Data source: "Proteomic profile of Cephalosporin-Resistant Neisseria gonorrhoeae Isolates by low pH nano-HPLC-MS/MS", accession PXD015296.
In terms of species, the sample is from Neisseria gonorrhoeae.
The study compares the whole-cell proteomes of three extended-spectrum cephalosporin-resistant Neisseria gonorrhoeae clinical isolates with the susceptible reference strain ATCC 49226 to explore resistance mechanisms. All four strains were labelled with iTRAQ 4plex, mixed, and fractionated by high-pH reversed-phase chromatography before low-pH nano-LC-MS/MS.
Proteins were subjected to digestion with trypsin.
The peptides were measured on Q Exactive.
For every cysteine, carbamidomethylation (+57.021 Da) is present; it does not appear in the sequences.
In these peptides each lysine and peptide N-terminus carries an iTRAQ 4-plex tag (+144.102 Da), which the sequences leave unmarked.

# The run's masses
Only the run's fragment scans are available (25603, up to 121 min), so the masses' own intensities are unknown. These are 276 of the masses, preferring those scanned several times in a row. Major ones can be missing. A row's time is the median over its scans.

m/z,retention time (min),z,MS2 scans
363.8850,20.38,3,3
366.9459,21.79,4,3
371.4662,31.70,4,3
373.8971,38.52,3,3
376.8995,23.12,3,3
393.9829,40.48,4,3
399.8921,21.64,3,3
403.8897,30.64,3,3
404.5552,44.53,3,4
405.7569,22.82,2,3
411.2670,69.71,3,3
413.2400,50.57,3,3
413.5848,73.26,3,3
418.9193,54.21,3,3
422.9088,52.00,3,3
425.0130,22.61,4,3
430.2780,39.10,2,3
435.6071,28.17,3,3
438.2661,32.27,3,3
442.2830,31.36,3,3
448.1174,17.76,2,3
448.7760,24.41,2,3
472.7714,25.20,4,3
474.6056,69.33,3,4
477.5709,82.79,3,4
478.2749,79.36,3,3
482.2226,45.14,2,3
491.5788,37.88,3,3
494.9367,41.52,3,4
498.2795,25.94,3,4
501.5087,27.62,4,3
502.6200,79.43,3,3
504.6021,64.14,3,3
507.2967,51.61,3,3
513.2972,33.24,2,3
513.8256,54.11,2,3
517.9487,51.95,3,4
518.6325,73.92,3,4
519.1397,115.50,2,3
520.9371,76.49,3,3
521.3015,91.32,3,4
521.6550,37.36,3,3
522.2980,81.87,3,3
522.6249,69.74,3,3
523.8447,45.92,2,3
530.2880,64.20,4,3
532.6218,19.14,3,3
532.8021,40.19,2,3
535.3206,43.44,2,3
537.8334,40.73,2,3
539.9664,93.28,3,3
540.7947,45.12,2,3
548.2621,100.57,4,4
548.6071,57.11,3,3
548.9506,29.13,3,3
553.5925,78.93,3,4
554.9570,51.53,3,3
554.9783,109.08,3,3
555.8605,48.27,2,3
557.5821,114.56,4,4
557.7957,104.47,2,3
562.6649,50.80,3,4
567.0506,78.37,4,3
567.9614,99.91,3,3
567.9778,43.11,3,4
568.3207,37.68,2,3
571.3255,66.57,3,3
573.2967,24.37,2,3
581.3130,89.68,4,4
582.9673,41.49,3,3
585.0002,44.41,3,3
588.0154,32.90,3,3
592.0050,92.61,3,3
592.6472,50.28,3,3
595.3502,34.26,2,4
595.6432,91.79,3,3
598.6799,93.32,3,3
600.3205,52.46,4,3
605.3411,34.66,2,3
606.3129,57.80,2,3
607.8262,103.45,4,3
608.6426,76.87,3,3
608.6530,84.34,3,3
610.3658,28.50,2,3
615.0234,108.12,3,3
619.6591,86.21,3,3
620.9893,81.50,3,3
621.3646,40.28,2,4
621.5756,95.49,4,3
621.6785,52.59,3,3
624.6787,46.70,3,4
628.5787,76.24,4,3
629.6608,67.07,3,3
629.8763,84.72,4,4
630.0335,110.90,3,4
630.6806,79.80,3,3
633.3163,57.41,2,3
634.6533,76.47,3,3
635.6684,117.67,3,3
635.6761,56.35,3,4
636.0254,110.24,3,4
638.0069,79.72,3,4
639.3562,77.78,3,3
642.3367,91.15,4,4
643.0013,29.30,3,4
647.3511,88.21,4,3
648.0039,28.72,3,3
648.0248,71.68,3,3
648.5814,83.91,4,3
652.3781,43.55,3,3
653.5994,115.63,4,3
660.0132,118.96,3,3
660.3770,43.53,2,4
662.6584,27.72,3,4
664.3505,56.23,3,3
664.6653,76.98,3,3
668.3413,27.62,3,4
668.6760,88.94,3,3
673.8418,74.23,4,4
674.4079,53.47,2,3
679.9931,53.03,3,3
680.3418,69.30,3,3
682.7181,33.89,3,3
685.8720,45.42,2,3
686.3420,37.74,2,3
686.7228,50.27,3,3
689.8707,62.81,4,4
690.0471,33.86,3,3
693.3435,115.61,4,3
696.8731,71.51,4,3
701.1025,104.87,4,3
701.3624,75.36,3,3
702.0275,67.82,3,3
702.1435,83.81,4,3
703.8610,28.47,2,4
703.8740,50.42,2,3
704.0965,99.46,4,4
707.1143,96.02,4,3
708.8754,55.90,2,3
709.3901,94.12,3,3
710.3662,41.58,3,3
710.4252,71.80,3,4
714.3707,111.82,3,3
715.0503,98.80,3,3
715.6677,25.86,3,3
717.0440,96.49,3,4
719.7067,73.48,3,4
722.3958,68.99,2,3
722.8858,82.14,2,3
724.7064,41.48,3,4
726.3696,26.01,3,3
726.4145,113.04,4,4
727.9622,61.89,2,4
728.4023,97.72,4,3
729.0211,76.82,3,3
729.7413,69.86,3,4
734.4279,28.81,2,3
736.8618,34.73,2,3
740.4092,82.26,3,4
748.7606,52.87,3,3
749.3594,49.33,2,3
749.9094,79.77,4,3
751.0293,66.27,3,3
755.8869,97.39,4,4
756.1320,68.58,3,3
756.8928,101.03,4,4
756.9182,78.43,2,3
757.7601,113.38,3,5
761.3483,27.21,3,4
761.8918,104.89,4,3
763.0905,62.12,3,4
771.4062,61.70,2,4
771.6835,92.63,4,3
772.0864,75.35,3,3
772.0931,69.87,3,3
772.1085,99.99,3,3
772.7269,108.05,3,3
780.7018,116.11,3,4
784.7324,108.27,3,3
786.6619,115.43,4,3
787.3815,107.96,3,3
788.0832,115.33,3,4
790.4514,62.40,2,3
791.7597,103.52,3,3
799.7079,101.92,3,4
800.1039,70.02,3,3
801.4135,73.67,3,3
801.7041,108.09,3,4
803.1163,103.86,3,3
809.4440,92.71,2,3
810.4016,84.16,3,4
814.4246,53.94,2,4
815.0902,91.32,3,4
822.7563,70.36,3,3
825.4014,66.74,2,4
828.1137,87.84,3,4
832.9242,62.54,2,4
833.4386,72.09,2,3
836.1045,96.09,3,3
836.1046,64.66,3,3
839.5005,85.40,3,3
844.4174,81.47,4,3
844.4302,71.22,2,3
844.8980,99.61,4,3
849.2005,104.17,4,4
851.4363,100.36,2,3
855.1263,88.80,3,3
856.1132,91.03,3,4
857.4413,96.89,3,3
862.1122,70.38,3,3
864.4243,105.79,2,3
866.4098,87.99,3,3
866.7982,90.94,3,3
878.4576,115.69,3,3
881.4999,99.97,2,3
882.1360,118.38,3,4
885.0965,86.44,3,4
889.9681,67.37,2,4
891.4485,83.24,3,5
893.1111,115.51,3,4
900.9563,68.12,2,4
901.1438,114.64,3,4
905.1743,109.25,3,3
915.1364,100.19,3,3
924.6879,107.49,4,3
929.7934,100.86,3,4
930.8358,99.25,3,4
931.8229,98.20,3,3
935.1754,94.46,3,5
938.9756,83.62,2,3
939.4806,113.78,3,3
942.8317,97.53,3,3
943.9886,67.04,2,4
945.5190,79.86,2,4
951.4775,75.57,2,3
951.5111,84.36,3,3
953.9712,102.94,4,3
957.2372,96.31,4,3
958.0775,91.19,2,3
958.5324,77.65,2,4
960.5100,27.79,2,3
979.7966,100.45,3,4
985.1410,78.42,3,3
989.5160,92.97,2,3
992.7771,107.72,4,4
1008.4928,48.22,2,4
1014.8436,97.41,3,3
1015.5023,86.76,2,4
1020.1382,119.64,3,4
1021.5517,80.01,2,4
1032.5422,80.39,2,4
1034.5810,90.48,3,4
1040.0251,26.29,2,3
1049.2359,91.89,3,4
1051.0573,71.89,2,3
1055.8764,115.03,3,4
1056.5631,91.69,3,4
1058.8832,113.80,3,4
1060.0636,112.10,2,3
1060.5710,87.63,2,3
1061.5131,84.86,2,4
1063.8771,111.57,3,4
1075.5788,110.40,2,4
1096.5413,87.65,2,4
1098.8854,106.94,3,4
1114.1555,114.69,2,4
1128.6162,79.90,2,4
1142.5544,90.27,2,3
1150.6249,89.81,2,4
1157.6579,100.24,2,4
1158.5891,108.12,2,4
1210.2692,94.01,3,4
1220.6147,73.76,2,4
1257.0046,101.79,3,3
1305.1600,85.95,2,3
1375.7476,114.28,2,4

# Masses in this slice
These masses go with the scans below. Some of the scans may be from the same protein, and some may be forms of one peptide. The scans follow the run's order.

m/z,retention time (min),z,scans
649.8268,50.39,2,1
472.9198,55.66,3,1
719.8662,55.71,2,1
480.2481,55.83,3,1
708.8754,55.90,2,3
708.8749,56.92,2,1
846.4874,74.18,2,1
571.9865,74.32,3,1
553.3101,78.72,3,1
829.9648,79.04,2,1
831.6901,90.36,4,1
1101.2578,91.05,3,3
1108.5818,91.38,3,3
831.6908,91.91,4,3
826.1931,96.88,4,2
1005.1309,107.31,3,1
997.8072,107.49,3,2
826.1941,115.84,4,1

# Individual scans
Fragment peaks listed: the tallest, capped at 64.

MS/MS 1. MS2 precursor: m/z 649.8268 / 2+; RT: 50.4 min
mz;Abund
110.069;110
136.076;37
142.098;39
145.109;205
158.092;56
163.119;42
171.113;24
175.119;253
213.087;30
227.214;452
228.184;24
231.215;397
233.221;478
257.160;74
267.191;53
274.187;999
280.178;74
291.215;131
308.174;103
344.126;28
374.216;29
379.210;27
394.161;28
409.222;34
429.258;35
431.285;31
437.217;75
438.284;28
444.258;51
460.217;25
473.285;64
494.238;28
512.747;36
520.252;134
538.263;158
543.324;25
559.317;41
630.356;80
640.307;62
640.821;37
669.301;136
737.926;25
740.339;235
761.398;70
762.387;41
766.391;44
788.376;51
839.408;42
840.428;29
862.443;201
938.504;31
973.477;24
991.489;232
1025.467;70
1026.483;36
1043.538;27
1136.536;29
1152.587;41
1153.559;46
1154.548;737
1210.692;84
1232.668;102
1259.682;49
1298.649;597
Putative IDs:
1) YETMAVADVR | 0.90
From: Transaldolase (tal, Q5F6E9)
Labelled peaks:
imm Y: 136.076
whole tag: 145.109
y1-NH3: 158.092
internal AV: 171.113
y1: 175.119
y2-NH3: 257.160
y2: 274.187
a1: 280.178
b1: 308.174
a2: 409.222
b2: 437.217
b3-H2O: 520.252
b3: 538.263
y5: 559.317
y6: 630.356
prec-H2O 2+: 640.821
b4: 669.301
b5: 740.339
y7: 761.398
b6: 839.408
y8: 862.443
y9-H2O: 973.477
y9: 991.489
b8: 1025.467
prec: 1298.649

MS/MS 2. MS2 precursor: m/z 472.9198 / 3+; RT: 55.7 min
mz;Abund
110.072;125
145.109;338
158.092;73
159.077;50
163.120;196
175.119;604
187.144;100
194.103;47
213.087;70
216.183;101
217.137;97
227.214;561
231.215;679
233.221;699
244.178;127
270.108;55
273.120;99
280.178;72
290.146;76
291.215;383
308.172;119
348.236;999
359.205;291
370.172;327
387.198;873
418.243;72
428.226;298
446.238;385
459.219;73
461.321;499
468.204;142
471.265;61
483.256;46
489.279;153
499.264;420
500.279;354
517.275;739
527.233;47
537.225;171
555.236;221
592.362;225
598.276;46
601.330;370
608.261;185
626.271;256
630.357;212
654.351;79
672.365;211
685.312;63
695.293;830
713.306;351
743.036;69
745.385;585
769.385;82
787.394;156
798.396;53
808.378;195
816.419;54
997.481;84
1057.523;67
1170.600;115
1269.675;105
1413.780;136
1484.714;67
Putative IDs:
1) VDSALDATLPDR | 0.99
From: Transaldolase (tal, Q5F6E9)
Labelled peaks:
whole tag: 145.109
y1-NH3: 158.092
internal SA: 159.077
y1: 175.119
y3 2+: 194.103
internal PD: 213.087
a1: 216.183
b1: 244.178
y2-NH3: 273.120
y2: 290.146
b2: 359.205
y3-NH3: 370.172
y3: 387.198
a3: 418.243
b3-H2O: 428.226
b3: 446.238
y4-NH3: 483.256
a4: 489.279
b4-H2O: 499.264
y4: 500.279
b4: 517.275
y5: 601.330
b5: 630.357
y6-H2O: 654.351
y6: 672.365
b6: 745.385
y7-H2O: 769.385
y7: 787.394
b7: 816.419
Likely co-fragmented peptide: YCSASIMLGK [z=3] - y1 291.215, y2 348.236, y3 461.321, b2 468.204, b3 555.236, y4 592.362, b4 626.271, b5 713.306

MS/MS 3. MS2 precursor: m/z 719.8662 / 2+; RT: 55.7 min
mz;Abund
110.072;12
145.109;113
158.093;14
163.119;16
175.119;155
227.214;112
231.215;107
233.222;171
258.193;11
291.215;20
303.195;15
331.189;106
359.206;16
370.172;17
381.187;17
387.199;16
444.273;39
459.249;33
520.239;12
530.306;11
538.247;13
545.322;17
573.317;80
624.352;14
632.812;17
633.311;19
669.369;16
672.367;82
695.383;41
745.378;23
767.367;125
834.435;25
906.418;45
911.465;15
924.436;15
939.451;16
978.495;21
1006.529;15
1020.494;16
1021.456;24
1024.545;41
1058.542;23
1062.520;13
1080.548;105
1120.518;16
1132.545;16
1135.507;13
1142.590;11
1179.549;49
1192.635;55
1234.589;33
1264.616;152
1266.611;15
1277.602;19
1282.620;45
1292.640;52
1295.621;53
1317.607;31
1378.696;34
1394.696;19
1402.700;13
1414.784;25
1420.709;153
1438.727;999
Putative IDs:
1) VDSALDATLPDR with a sodium ion in place of a proton (+21.982 Da) (unlocalised) | 0.40
From: Transaldolase (tal, Q5F6E9), if the peptide is right
Labelled peaks:
whole tag: 145.109
y1-NH3: 158.093
y1: 175.119
b2: 359.206
y3-NH3: 370.172
y3: 387.199
y6: 672.367
b6: 767.367
b8: 939.451
y10-H2O: 1062.520
b11: 1264.616
prec: 1438.727

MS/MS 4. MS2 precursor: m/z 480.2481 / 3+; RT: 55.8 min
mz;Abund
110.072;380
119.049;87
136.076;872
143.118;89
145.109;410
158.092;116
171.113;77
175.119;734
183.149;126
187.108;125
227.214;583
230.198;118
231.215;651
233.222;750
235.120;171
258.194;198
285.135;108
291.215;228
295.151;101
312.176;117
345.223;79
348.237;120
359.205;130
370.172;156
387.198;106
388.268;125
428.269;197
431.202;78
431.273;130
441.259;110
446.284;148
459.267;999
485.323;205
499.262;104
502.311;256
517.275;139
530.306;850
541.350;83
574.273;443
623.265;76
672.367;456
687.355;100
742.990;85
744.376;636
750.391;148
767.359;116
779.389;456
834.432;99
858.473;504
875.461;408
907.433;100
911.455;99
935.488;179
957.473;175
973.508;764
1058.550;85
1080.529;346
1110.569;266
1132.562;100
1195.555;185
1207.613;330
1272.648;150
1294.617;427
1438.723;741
Putative IDs:
1) VDSALDATLPDR with a sodium ion in place of a proton (+21.982 Da); the site is not settled | 0.40
From: Transaldolase (tal, Q5F6E9), if the peptide is right
Labelled peaks:
whole tag: 145.109
y1-NH3: 158.092
y1: 175.119
b2: 359.205
y3-NH3: 370.172
y3: 387.198
b4-H2O: 499.262
b4: 517.275
y6: 672.367
b6: 767.359
y10: 1080.529
y11: 1195.555
prec: 1438.723

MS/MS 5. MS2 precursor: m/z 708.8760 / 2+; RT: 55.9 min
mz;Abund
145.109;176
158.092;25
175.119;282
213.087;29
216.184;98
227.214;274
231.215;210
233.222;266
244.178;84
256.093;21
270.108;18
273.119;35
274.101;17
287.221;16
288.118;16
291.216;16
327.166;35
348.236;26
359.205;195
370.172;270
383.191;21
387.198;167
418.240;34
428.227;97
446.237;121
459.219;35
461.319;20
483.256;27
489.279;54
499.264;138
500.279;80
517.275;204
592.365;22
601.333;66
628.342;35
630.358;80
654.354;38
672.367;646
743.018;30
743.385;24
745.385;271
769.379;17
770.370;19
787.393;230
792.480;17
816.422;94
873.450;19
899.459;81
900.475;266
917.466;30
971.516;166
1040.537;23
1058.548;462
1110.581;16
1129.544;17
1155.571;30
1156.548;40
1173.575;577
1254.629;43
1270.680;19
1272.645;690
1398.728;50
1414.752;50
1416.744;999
Same neutral mass as scan 2, in a different charge state and at about the same time. Recurring here: scan 2's b6, b7, y1, y3, y4, y5, y6 and y7.
Putative IDs:
1) VDSALDATLPDR | 0.99
From: Transaldolase (tal, Q5F6E9)
Labelled peaks:
whole tag: 145.109
y1-NH3: 158.092
y1: 175.119
internal PD: 213.087
a1: 216.184
b1: 244.178
internal DSA-H2O: 256.093
internal DAT-H2O: 270.108
y2-NH3: 273.119
internal DSA: 274.101
internal DAT: 288.118
b2: 359.205
y3-NH3: 370.172
y3: 387.198
a3: 418.240
b3-H2O: 428.227
b3: 446.237
y4-NH3: 483.256
a4: 489.279
b4-H2O: 499.264
y4: 500.279
b4: 517.275
y5: 601.333
b5: 630.358
y6-H2O: 654.354
y6: 672.367
b6: 745.385
y7-H2O: 769.379
y7-NH3: 770.370
y7: 787.393
b7: 816.422
b8-H2O: 899.459
y8: 900.475
b8: 917.466
y9: 971.516
y10-H2O: 1040.537
y10: 1058.548
y11-H2O: 1155.571
y11-NH3: 1156.548
y11: 1173.575
prec: 1416.744

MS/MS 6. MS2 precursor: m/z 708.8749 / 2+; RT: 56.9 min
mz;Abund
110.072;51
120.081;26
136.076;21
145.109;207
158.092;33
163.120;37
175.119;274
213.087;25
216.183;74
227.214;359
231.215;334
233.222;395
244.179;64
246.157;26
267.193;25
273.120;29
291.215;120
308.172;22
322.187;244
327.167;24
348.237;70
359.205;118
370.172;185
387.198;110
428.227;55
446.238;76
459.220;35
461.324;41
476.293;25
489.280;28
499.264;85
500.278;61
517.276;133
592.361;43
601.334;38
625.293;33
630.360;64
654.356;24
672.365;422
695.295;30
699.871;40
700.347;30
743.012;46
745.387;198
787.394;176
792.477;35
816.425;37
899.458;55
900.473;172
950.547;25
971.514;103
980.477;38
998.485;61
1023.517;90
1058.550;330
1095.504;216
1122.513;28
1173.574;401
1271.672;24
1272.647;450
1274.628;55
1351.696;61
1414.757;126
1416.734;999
The same precursor as scan 5. Shared peaks include that scan's y4, y5, y6, y7, y8, y9, y10 and y11.
Putative IDs:
1) VDSALDATLPDR | 0.99
From: Transaldolase (tal, Q5F6E9)
Labelled peaks:
whole tag: 145.109
y1-NH3: 158.092
y1: 175.119
internal PD: 213.087
a1: 216.183
b1: 244.179
y2-NH3: 273.120
b2: 359.205
y3-NH3: 370.172
y3: 387.198
b3-H2O: 428.227
b3: 446.238
a4: 489.280
b4-H2O: 499.264
y4: 500.278
b4: 517.276
y5: 601.334
b5: 630.360
y6-H2O: 654.356
y6: 672.365
prec-H2O 2+: 699.871
b6: 745.387
y7: 787.394
b7: 816.425
b8-H2O: 899.458
y8: 900.473
y9: 971.514
y10: 1058.550
y11: 1173.574

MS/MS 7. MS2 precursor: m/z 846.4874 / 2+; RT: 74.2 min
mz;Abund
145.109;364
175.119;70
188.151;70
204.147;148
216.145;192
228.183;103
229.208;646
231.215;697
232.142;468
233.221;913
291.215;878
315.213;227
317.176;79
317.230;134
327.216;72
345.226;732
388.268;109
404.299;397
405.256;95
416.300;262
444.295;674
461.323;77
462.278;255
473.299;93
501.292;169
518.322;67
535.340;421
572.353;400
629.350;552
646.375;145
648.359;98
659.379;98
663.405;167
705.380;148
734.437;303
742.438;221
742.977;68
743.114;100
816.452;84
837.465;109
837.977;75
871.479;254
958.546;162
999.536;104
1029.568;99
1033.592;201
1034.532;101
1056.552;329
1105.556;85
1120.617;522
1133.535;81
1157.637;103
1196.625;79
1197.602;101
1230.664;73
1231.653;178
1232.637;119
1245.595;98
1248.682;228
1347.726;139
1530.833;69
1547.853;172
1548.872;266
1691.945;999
Putative IDs:
1) SLVQSGELAQMLK | 0.99
From: Transaldolase (tal, Q5F6E9)
Labelled peaks:
whole tag: 145.109
a1: 204.147
b1: 232.142
y1: 291.215
a2: 317.230
b2-H2O: 327.216
b2: 345.226
y2: 404.299
a3: 416.300
b3: 444.295
y3: 535.340
b4: 572.353
y4-NH3: 646.375
b5: 659.379
y4: 663.405
y5: 734.437
prec-NH3 2+: 837.977
b9: 1029.568
y8: 1033.592
y9: 1120.617
b10: 1157.637
y10-H2O: 1230.664
y10-NH3: 1231.653
y10: 1248.682

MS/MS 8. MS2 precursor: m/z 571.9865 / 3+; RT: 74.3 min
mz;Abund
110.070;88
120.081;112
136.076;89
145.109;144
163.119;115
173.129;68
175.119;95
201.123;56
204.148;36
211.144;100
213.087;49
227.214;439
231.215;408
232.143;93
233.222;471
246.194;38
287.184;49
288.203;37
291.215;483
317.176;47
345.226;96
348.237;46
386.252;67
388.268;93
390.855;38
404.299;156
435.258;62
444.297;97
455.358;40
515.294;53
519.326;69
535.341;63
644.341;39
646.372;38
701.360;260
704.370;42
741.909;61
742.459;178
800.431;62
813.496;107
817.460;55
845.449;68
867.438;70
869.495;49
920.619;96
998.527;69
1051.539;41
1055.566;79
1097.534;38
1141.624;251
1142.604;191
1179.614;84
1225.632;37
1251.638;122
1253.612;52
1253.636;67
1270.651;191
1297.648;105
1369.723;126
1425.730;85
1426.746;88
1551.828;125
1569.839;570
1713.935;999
Putative IDs: unassigned

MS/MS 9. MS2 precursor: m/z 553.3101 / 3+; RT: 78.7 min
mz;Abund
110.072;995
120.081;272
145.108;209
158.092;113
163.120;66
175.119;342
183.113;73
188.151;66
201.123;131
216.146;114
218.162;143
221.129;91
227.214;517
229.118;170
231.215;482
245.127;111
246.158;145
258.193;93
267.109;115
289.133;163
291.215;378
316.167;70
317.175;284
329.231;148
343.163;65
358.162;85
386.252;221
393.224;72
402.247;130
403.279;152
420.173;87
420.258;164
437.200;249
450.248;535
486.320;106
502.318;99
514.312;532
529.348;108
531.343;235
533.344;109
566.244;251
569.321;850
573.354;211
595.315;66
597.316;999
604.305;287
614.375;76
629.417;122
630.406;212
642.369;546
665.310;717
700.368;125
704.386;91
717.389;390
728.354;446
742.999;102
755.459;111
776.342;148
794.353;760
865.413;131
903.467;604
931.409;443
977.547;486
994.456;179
Putative IDs:
1) ALGQQIWLDNLSR | 0.99
From: Transaldolase (tal, Q5F6E9)
Labelled peaks:
whole tag: 145.108
y1-NH3: 158.092
y1: 175.119
a1: 188.151
b1: 216.146
y2-NH3: 245.127
b2: 329.231
internal LDN: 343.163
b3: 386.252
b4: 514.312
y5: 604.305
a5: 614.375
b5: 642.369
y6-NH3: 700.368
y6: 717.389
b6: 755.459
y7: 903.467
Likely co-fragmented peptide: TFGFMHEVEMMR [z=3] - b2 393.224, y3 437.200, b3 450.248, y4 566.244, b4 597.316, y5 665.310, b5 728.354, y6 794.353, b6 865.413, y7 931.409, b7 994.456

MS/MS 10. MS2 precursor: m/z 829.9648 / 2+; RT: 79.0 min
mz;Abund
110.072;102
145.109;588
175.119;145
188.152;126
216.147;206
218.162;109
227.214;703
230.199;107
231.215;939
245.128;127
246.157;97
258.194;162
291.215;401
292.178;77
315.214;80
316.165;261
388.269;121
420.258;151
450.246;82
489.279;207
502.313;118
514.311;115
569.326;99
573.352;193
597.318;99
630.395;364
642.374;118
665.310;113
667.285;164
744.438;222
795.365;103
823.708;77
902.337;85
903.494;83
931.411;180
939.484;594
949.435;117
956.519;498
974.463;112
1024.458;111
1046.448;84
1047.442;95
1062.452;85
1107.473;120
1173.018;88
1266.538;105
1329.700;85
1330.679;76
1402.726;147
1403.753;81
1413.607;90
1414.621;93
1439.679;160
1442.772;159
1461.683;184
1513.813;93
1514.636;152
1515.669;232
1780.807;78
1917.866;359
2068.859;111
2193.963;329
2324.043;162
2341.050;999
Putative IDs:
1) ALGQQIWLDNLSR via the M+1 peak | 0.75
From: Transaldolase (tal, Q5F6E9), if the peptide is right
Labelled peaks:
whole tag: 145.109
y1: 175.119
a1: 188.152
b1: 216.147
y2-NH3: 245.128
y4: 489.279
b4: 514.311
b5: 642.374
y11: 1329.700
y12: 1442.772

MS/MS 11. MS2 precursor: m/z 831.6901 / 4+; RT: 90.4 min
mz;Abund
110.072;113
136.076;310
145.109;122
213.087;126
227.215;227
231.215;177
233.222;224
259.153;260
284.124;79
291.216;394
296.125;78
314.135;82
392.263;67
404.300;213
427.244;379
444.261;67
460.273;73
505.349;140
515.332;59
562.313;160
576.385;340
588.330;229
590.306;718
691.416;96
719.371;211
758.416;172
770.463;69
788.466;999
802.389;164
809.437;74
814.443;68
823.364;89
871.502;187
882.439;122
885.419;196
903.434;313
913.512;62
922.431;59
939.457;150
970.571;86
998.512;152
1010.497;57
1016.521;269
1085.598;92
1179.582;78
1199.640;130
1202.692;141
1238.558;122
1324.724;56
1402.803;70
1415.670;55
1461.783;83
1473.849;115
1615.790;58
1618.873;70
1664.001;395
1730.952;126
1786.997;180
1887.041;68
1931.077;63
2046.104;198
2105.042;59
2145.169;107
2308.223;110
Putative IDs: none found

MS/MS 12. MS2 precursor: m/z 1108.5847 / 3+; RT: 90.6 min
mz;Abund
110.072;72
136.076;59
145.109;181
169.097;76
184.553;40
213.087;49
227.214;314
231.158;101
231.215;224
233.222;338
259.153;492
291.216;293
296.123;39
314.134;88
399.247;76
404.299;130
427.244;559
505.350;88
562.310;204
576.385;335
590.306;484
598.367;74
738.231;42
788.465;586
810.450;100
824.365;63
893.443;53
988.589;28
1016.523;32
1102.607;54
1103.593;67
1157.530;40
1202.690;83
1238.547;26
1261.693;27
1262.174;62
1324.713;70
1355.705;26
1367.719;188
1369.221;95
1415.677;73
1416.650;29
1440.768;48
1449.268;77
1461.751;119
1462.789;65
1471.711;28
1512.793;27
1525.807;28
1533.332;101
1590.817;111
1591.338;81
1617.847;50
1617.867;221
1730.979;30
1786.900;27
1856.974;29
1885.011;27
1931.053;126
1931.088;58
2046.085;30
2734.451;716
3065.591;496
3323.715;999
Putative IDs: no reliable match

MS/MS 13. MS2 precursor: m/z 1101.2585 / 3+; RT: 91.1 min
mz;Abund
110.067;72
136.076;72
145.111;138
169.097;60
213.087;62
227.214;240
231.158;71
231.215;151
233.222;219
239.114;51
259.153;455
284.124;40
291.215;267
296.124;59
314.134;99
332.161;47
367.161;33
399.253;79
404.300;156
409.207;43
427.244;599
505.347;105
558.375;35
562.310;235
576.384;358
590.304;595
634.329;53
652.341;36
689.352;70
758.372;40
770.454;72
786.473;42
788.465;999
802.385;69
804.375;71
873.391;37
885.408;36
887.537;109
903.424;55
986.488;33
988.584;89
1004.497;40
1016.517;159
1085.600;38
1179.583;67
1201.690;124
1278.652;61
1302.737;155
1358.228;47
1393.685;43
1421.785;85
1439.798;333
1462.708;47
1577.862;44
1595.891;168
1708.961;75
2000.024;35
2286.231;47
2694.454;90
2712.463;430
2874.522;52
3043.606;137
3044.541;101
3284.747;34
Putative IDs:
1) NPAYPDTLYVDSLIGVHTVNTVPDATLK | 0.99
From: Transaldolase (tal, Q5F6E9)
Labelled peaks:
imm Y: 136.076
whole tag: 145.111
internal PA: 169.097
internal PD: 213.087
a1: 231.158
internal HT: 239.114
b1: 259.153
internal PDA: 284.124
y1: 291.215
internal PDT-H2O: 296.124
internal PDT: 314.134
internal PAY: 332.161
y2: 404.300
b3: 427.244
y3: 505.347
y4-H2O: 558.375
a4: 562.310
y4: 576.384
b4: 590.304
internal PDTLYV: 689.352
y6-H2O: 770.454
y6: 788.465
b6: 802.385
y7: 887.537
y8: 988.584
b8: 1016.517
y9-NH3: 1085.600
b9: 1179.583
y10: 1201.690
b10: 1278.652
y11: 1302.737
b11: 1393.685
y12-H2O: 1421.785
y12: 1439.798
b12-H2O: 1462.708
y14: 1595.891
y15: 1708.961
b17: 2000.024
y20: 2286.231
y24-H2O: 2694.454
y24: 2712.463
y27: 3043.606

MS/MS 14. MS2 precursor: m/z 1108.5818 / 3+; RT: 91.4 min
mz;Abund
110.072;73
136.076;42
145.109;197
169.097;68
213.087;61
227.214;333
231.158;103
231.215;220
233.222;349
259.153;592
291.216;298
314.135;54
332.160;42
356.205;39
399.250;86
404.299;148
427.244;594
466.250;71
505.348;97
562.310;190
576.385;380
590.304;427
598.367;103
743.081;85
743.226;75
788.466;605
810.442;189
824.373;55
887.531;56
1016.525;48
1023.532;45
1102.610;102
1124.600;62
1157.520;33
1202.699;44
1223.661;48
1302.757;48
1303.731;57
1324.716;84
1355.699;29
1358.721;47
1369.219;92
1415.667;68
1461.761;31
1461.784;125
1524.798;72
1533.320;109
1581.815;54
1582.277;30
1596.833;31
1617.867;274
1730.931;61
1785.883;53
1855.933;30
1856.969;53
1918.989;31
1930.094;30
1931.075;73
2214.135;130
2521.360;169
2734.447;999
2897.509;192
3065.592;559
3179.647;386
Putative IDs: no reliable match

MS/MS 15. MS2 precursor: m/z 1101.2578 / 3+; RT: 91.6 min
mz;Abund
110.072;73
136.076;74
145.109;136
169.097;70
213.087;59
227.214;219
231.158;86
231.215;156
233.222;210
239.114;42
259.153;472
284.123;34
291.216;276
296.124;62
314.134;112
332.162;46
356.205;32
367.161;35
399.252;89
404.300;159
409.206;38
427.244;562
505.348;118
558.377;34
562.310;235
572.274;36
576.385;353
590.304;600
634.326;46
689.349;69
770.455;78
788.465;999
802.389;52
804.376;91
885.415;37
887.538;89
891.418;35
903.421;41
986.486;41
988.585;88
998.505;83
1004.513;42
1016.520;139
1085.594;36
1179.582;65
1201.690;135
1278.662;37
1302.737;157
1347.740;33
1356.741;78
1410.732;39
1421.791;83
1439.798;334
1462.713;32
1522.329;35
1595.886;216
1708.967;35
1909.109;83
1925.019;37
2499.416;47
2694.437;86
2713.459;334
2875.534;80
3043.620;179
The same precursor as scan 13. Recurring here: scan 13's y7, y8, y10, y11, y12, y14, y15 and y27.
Putative IDs:
1) NPAYPDTLYVDSLIGVHTVNTVPDATLK | 0.99
From: Transaldolase (tal, Q5F6E9)
Labelled peaks:
imm H: 110.072
imm Y: 136.076
whole tag: 145.109
internal PA: 169.097
internal PD: 213.087
a1: 231.158
internal HT: 239.114
b1: 259.153
internal PDA: 284.123
y1: 291.216
internal PDT-H2O: 296.124
internal PDT: 314.134
internal PAY: 332.162
b2: 356.205
a3: 399.252
y2: 404.300
b3: 427.244
y3: 505.348
y4-H2O: 558.377
a4: 562.310
y4: 576.385
b4: 590.304
internal PDTLYV: 689.349
y6-H2O: 770.455
y6: 788.465
b6: 802.389
b7-H2O: 885.415
y7: 887.538
b7: 903.421
y8: 988.585
b8-H2O: 998.505
b8: 1016.520
y9-NH3: 1085.594
b9: 1179.582
y10: 1201.690
b10: 1278.662
y11: 1302.737
y24-H2O 2+: 1347.740
y24 2+: 1356.741
y12-H2O: 1421.791
y12: 1439.798
b12-H2O: 1462.713
y27 2+: 1522.329
y14: 1595.886
y15: 1708.967
y17: 1909.109
y24-H2O: 2694.437
y25: 2875.534
y27: 3043.620

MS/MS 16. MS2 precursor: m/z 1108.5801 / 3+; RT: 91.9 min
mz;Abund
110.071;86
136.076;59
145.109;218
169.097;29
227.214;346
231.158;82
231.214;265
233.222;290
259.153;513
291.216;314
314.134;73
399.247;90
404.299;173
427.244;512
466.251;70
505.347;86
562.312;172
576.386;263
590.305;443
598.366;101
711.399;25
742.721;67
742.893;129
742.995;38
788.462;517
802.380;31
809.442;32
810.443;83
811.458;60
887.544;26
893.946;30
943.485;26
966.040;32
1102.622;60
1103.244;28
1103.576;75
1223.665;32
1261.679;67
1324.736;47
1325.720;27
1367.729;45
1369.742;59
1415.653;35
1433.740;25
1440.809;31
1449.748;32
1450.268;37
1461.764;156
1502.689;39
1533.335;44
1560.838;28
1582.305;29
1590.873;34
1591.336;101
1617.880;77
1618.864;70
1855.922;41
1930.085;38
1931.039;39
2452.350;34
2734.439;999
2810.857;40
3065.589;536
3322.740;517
Putative IDs: no confident match

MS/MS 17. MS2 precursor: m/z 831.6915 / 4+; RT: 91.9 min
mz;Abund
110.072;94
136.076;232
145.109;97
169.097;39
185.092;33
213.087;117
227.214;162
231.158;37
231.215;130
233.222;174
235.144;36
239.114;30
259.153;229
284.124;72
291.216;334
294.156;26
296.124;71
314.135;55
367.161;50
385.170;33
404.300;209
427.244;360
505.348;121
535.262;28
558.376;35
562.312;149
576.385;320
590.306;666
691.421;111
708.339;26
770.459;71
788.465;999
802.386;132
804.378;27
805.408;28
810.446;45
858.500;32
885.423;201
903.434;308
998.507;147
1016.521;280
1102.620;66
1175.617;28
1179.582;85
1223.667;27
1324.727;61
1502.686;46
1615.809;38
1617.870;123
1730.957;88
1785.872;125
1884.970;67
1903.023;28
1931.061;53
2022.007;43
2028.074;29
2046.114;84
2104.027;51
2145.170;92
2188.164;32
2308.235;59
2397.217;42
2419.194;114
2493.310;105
Putative IDs: none found

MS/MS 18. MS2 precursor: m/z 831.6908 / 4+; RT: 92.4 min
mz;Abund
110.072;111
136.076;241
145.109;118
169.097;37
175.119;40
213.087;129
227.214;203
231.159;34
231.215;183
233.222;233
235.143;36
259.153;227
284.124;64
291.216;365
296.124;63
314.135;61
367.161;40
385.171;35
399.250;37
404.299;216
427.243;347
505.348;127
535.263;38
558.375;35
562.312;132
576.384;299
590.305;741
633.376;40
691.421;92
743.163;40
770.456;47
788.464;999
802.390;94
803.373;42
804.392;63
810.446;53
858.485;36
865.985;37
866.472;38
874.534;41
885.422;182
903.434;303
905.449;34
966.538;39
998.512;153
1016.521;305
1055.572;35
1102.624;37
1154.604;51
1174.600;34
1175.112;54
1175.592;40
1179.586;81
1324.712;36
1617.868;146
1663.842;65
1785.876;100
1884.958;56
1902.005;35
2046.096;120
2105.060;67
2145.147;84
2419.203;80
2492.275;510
Putative IDs: not identified

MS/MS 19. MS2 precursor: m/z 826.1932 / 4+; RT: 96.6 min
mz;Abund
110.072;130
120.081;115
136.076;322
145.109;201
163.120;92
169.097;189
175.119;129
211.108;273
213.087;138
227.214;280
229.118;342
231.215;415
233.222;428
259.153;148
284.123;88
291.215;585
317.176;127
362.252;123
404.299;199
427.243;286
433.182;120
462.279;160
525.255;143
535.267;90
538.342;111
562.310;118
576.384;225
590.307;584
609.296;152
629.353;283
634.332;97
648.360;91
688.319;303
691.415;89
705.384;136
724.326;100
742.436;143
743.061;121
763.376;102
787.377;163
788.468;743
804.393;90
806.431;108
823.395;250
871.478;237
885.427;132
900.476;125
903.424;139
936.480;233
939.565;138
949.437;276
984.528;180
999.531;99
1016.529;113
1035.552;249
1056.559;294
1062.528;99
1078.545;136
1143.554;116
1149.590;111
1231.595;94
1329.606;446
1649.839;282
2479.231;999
The same neutral mass as scan 15, in a different charge state, but 5 min later. The peaks in common include scan 15's b3, b4, b7, b8, y1, y2, y4 and y6.
Putative IDs:
1) NPAYPDTLYVDSLIGVHTVNTVPDATLK | 0.90
From: Transaldolase (tal, Q5F6E9)
Labelled peaks:
imm H: 110.072
imm Y: 136.076
whole tag: 145.109
b1: 259.153
internal PDA: 284.123
y1: 291.215
y2: 404.299
b3: 427.243
a4: 562.310
y4: 576.384
b4: 590.307
y5: 691.415
y6: 788.468
b7-H2O: 885.427
b7: 903.424
b8: 1016.529

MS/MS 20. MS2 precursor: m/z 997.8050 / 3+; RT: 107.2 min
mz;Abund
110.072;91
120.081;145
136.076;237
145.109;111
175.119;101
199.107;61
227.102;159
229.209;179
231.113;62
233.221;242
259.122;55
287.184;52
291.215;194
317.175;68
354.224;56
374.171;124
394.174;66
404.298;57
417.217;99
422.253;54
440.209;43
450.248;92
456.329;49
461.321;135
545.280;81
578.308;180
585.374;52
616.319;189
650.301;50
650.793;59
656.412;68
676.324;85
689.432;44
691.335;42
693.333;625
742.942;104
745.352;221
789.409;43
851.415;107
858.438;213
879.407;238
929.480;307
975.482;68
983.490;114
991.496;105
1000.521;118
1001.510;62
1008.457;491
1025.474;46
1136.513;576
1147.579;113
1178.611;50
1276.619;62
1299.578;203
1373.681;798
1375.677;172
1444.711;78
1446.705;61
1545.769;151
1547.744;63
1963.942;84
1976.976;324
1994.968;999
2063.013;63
Putative IDs:
1) AAYQDWEQYFTAPEFAALEAQGANR | 0.99
From: Transaldolase (tal, Q5F6E9)
Labelled peaks:
imm F: 120.081
imm Y: 136.076
whole tag: 145.109
y1: 175.119
internal PE-CO: 199.107
internal PE: 227.102
b2: 287.184
internal PEF: 374.171
y4: 417.217
a3: 422.253
b3: 450.248
y5: 545.280
b4: 578.308
y6: 616.319
b5: 693.333
y7: 745.352
a6: 851.415
y8: 858.438
b6: 879.407
y9: 929.480
y10-NH3: 983.490
y10: 1000.521
b7: 1008.457
b8: 1136.513
y11: 1147.579
y12: 1276.619
b9: 1299.578
y13: 1373.681
y14: 1444.711
y15: 1545.769

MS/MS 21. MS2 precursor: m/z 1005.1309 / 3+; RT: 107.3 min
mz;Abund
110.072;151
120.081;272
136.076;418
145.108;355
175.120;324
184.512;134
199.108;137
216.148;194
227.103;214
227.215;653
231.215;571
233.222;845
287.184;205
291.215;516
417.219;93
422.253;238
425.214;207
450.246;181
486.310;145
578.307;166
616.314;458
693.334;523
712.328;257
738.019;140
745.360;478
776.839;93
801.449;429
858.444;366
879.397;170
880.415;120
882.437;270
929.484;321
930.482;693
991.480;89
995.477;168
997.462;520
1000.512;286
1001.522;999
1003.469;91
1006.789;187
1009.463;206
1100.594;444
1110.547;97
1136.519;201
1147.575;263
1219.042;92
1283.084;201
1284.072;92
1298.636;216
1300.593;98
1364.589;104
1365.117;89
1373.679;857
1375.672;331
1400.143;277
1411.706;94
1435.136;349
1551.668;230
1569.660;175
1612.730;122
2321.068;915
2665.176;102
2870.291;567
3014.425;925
Compared with scan 20, the neutral mass is about 21.98 Da heavier. Shared peaks include that scan's y1, y4, y6, y7, y8, y9, y10 and y11.
Putative IDs:
1) AAYQDWEQYFTAPEFAALEAQGANR, carrying a sodium ion in place of a proton (+21.982 Da) at an undetermined site | 0.90
From: Transaldolase (tal, Q5F6E9)
Labelled peaks:
imm F: 120.081
imm Y: 136.076
whole tag: 145.108
y1: 175.120
b1: 216.148
b2: 287.184
y4: 417.219
a3: 422.253
b3: 450.246
b4: 578.307
y6: 616.314
b5: 693.334
y7: 745.360
y8: 858.444
b6: 879.397
y9: 929.484
y10: 1000.512
y18 2+: 1003.469
b8: 1136.519
y11: 1147.575
y12: 1298.636
y20: 2321.068

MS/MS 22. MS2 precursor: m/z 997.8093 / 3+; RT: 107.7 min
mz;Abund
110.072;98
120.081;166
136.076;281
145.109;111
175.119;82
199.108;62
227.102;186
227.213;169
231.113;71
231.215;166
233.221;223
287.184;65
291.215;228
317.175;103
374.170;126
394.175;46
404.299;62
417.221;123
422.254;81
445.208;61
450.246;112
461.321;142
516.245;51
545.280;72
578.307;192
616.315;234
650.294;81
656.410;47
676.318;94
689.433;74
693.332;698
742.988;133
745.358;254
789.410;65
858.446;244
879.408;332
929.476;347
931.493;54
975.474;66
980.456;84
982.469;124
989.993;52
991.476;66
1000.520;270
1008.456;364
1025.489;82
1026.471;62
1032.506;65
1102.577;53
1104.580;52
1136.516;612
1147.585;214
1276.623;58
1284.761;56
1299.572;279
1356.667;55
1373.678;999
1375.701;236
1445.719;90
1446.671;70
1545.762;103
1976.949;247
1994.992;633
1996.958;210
Same precursor as scan 20. Recurring here: scan 20's y7, y8, y9, y10, y11, y12, y13 and y15.
Putative IDs:
1) AAYQDWEQYFTAPEFAALEAQGANR | 0.99
From: Transaldolase (tal, Q5F6E9)
Labelled peaks:
imm F: 120.081
imm Y: 136.076
whole tag: 145.109
y1: 175.119
internal PE-CO: 199.108
internal PE: 227.102
b2: 287.184
internal PEF: 374.170
y4: 417.221
a3: 422.254
internal APEF: 445.208
b3: 450.246
internal PEFAA: 516.245
y5: 545.280
b4: 578.307
y6: 616.315
b5: 693.332
y7: 745.358
y8: 858.446
b6: 879.408
y9: 929.476
a7: 980.456
y10: 1000.520
b7: 1008.456
b8: 1136.516
y11: 1147.585
y12: 1276.623
b9: 1299.572
y13-NH3: 1356.667
y13: 1373.678
y15: 1545.762

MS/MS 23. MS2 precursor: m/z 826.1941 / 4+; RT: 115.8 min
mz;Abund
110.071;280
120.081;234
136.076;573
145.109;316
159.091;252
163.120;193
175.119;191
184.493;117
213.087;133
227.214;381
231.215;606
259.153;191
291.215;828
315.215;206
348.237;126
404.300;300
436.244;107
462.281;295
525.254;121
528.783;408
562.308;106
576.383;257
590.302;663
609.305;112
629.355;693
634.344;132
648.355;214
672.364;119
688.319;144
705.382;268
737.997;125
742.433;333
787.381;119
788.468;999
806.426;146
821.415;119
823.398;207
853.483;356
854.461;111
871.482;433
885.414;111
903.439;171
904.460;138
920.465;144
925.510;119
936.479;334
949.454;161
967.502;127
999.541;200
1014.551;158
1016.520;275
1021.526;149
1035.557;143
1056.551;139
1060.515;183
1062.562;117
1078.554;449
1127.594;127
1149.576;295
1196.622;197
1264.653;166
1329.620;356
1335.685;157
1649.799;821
Same precursor as scan 19, but 19 min later. Recurring here: that scan's b1, b4, b7, b8, y1, y2, y4 and y6.
Putative IDs:
1) NPAYPDTLYVDSLIGVHTVNTVPDATLK | 0.90
From: Transaldolase (tal, Q5F6E9)
Labelled peaks:
imm H: 110.071
imm Y: 136.076
whole tag: 145.109
b1: 259.153
y1: 291.215
y2: 404.300
a4: 562.308
y4: 576.383
b4: 590.302
y6: 788.468
b7-H2O: 885.414
b7: 903.439
b8: 1016.520

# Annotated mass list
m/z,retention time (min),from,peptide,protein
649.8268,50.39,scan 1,YETMAVADVR,tal
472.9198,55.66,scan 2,VDSALDATLPDR,tal
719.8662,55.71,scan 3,VDSALDATLPDR with a sodium ion in place of a proton (+21.982 Da); the site is not settled (only a guess),"tal, if the peptide is right"
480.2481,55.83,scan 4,"VDSALDATLPDR plus a sodium ion in place of a proton (+21.982 Da), site not determined (only a guess)","tal, if the peptide is right"
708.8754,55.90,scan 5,VDSALDATLPDR,tal
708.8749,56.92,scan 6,VDSALDATLPDR,tal
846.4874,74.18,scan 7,SLVQSGELAQMLK,tal
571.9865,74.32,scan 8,unknown,-
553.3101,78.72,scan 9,ALGQQIWLDNLSR,tal
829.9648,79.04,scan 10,ALGQQIWLDNLSR via the M+1 peak (uncertain),"tal, if the peptide is right"
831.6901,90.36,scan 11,unknown,-
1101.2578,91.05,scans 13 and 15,NPAYPDTLYVDSLIGVHTVNTVPDATLK,tal
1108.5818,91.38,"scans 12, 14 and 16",unknown,-
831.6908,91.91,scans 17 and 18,unknown,-
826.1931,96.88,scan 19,NPAYPDTLYVDSLIGVHTVNTVPDATLK,tal
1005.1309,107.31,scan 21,"AAYQDWEQYFTAPEFAALEAQGANR and a sodium ion in place of a proton (+21.982 Da), position not fixed by the fragments",tal
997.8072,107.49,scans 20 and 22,AAYQDWEQYFTAPEFAALEAQGANR,tal
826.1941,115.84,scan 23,NPAYPDTLYVDSLIGVHTVNTVPDATLK,tal

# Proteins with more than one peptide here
- Scans 1, 2, 5, 6, 7, 9, 13, 15, 19, 20, 21, 22 and 23: 6 peptides of Transaldolase (tal, Q5F6E9). These scans cover residues 9-34, 75-84, 205-216, 228-252 and 264-291 of its 351 residues. Scans 3, 4 and 10 may belong here too.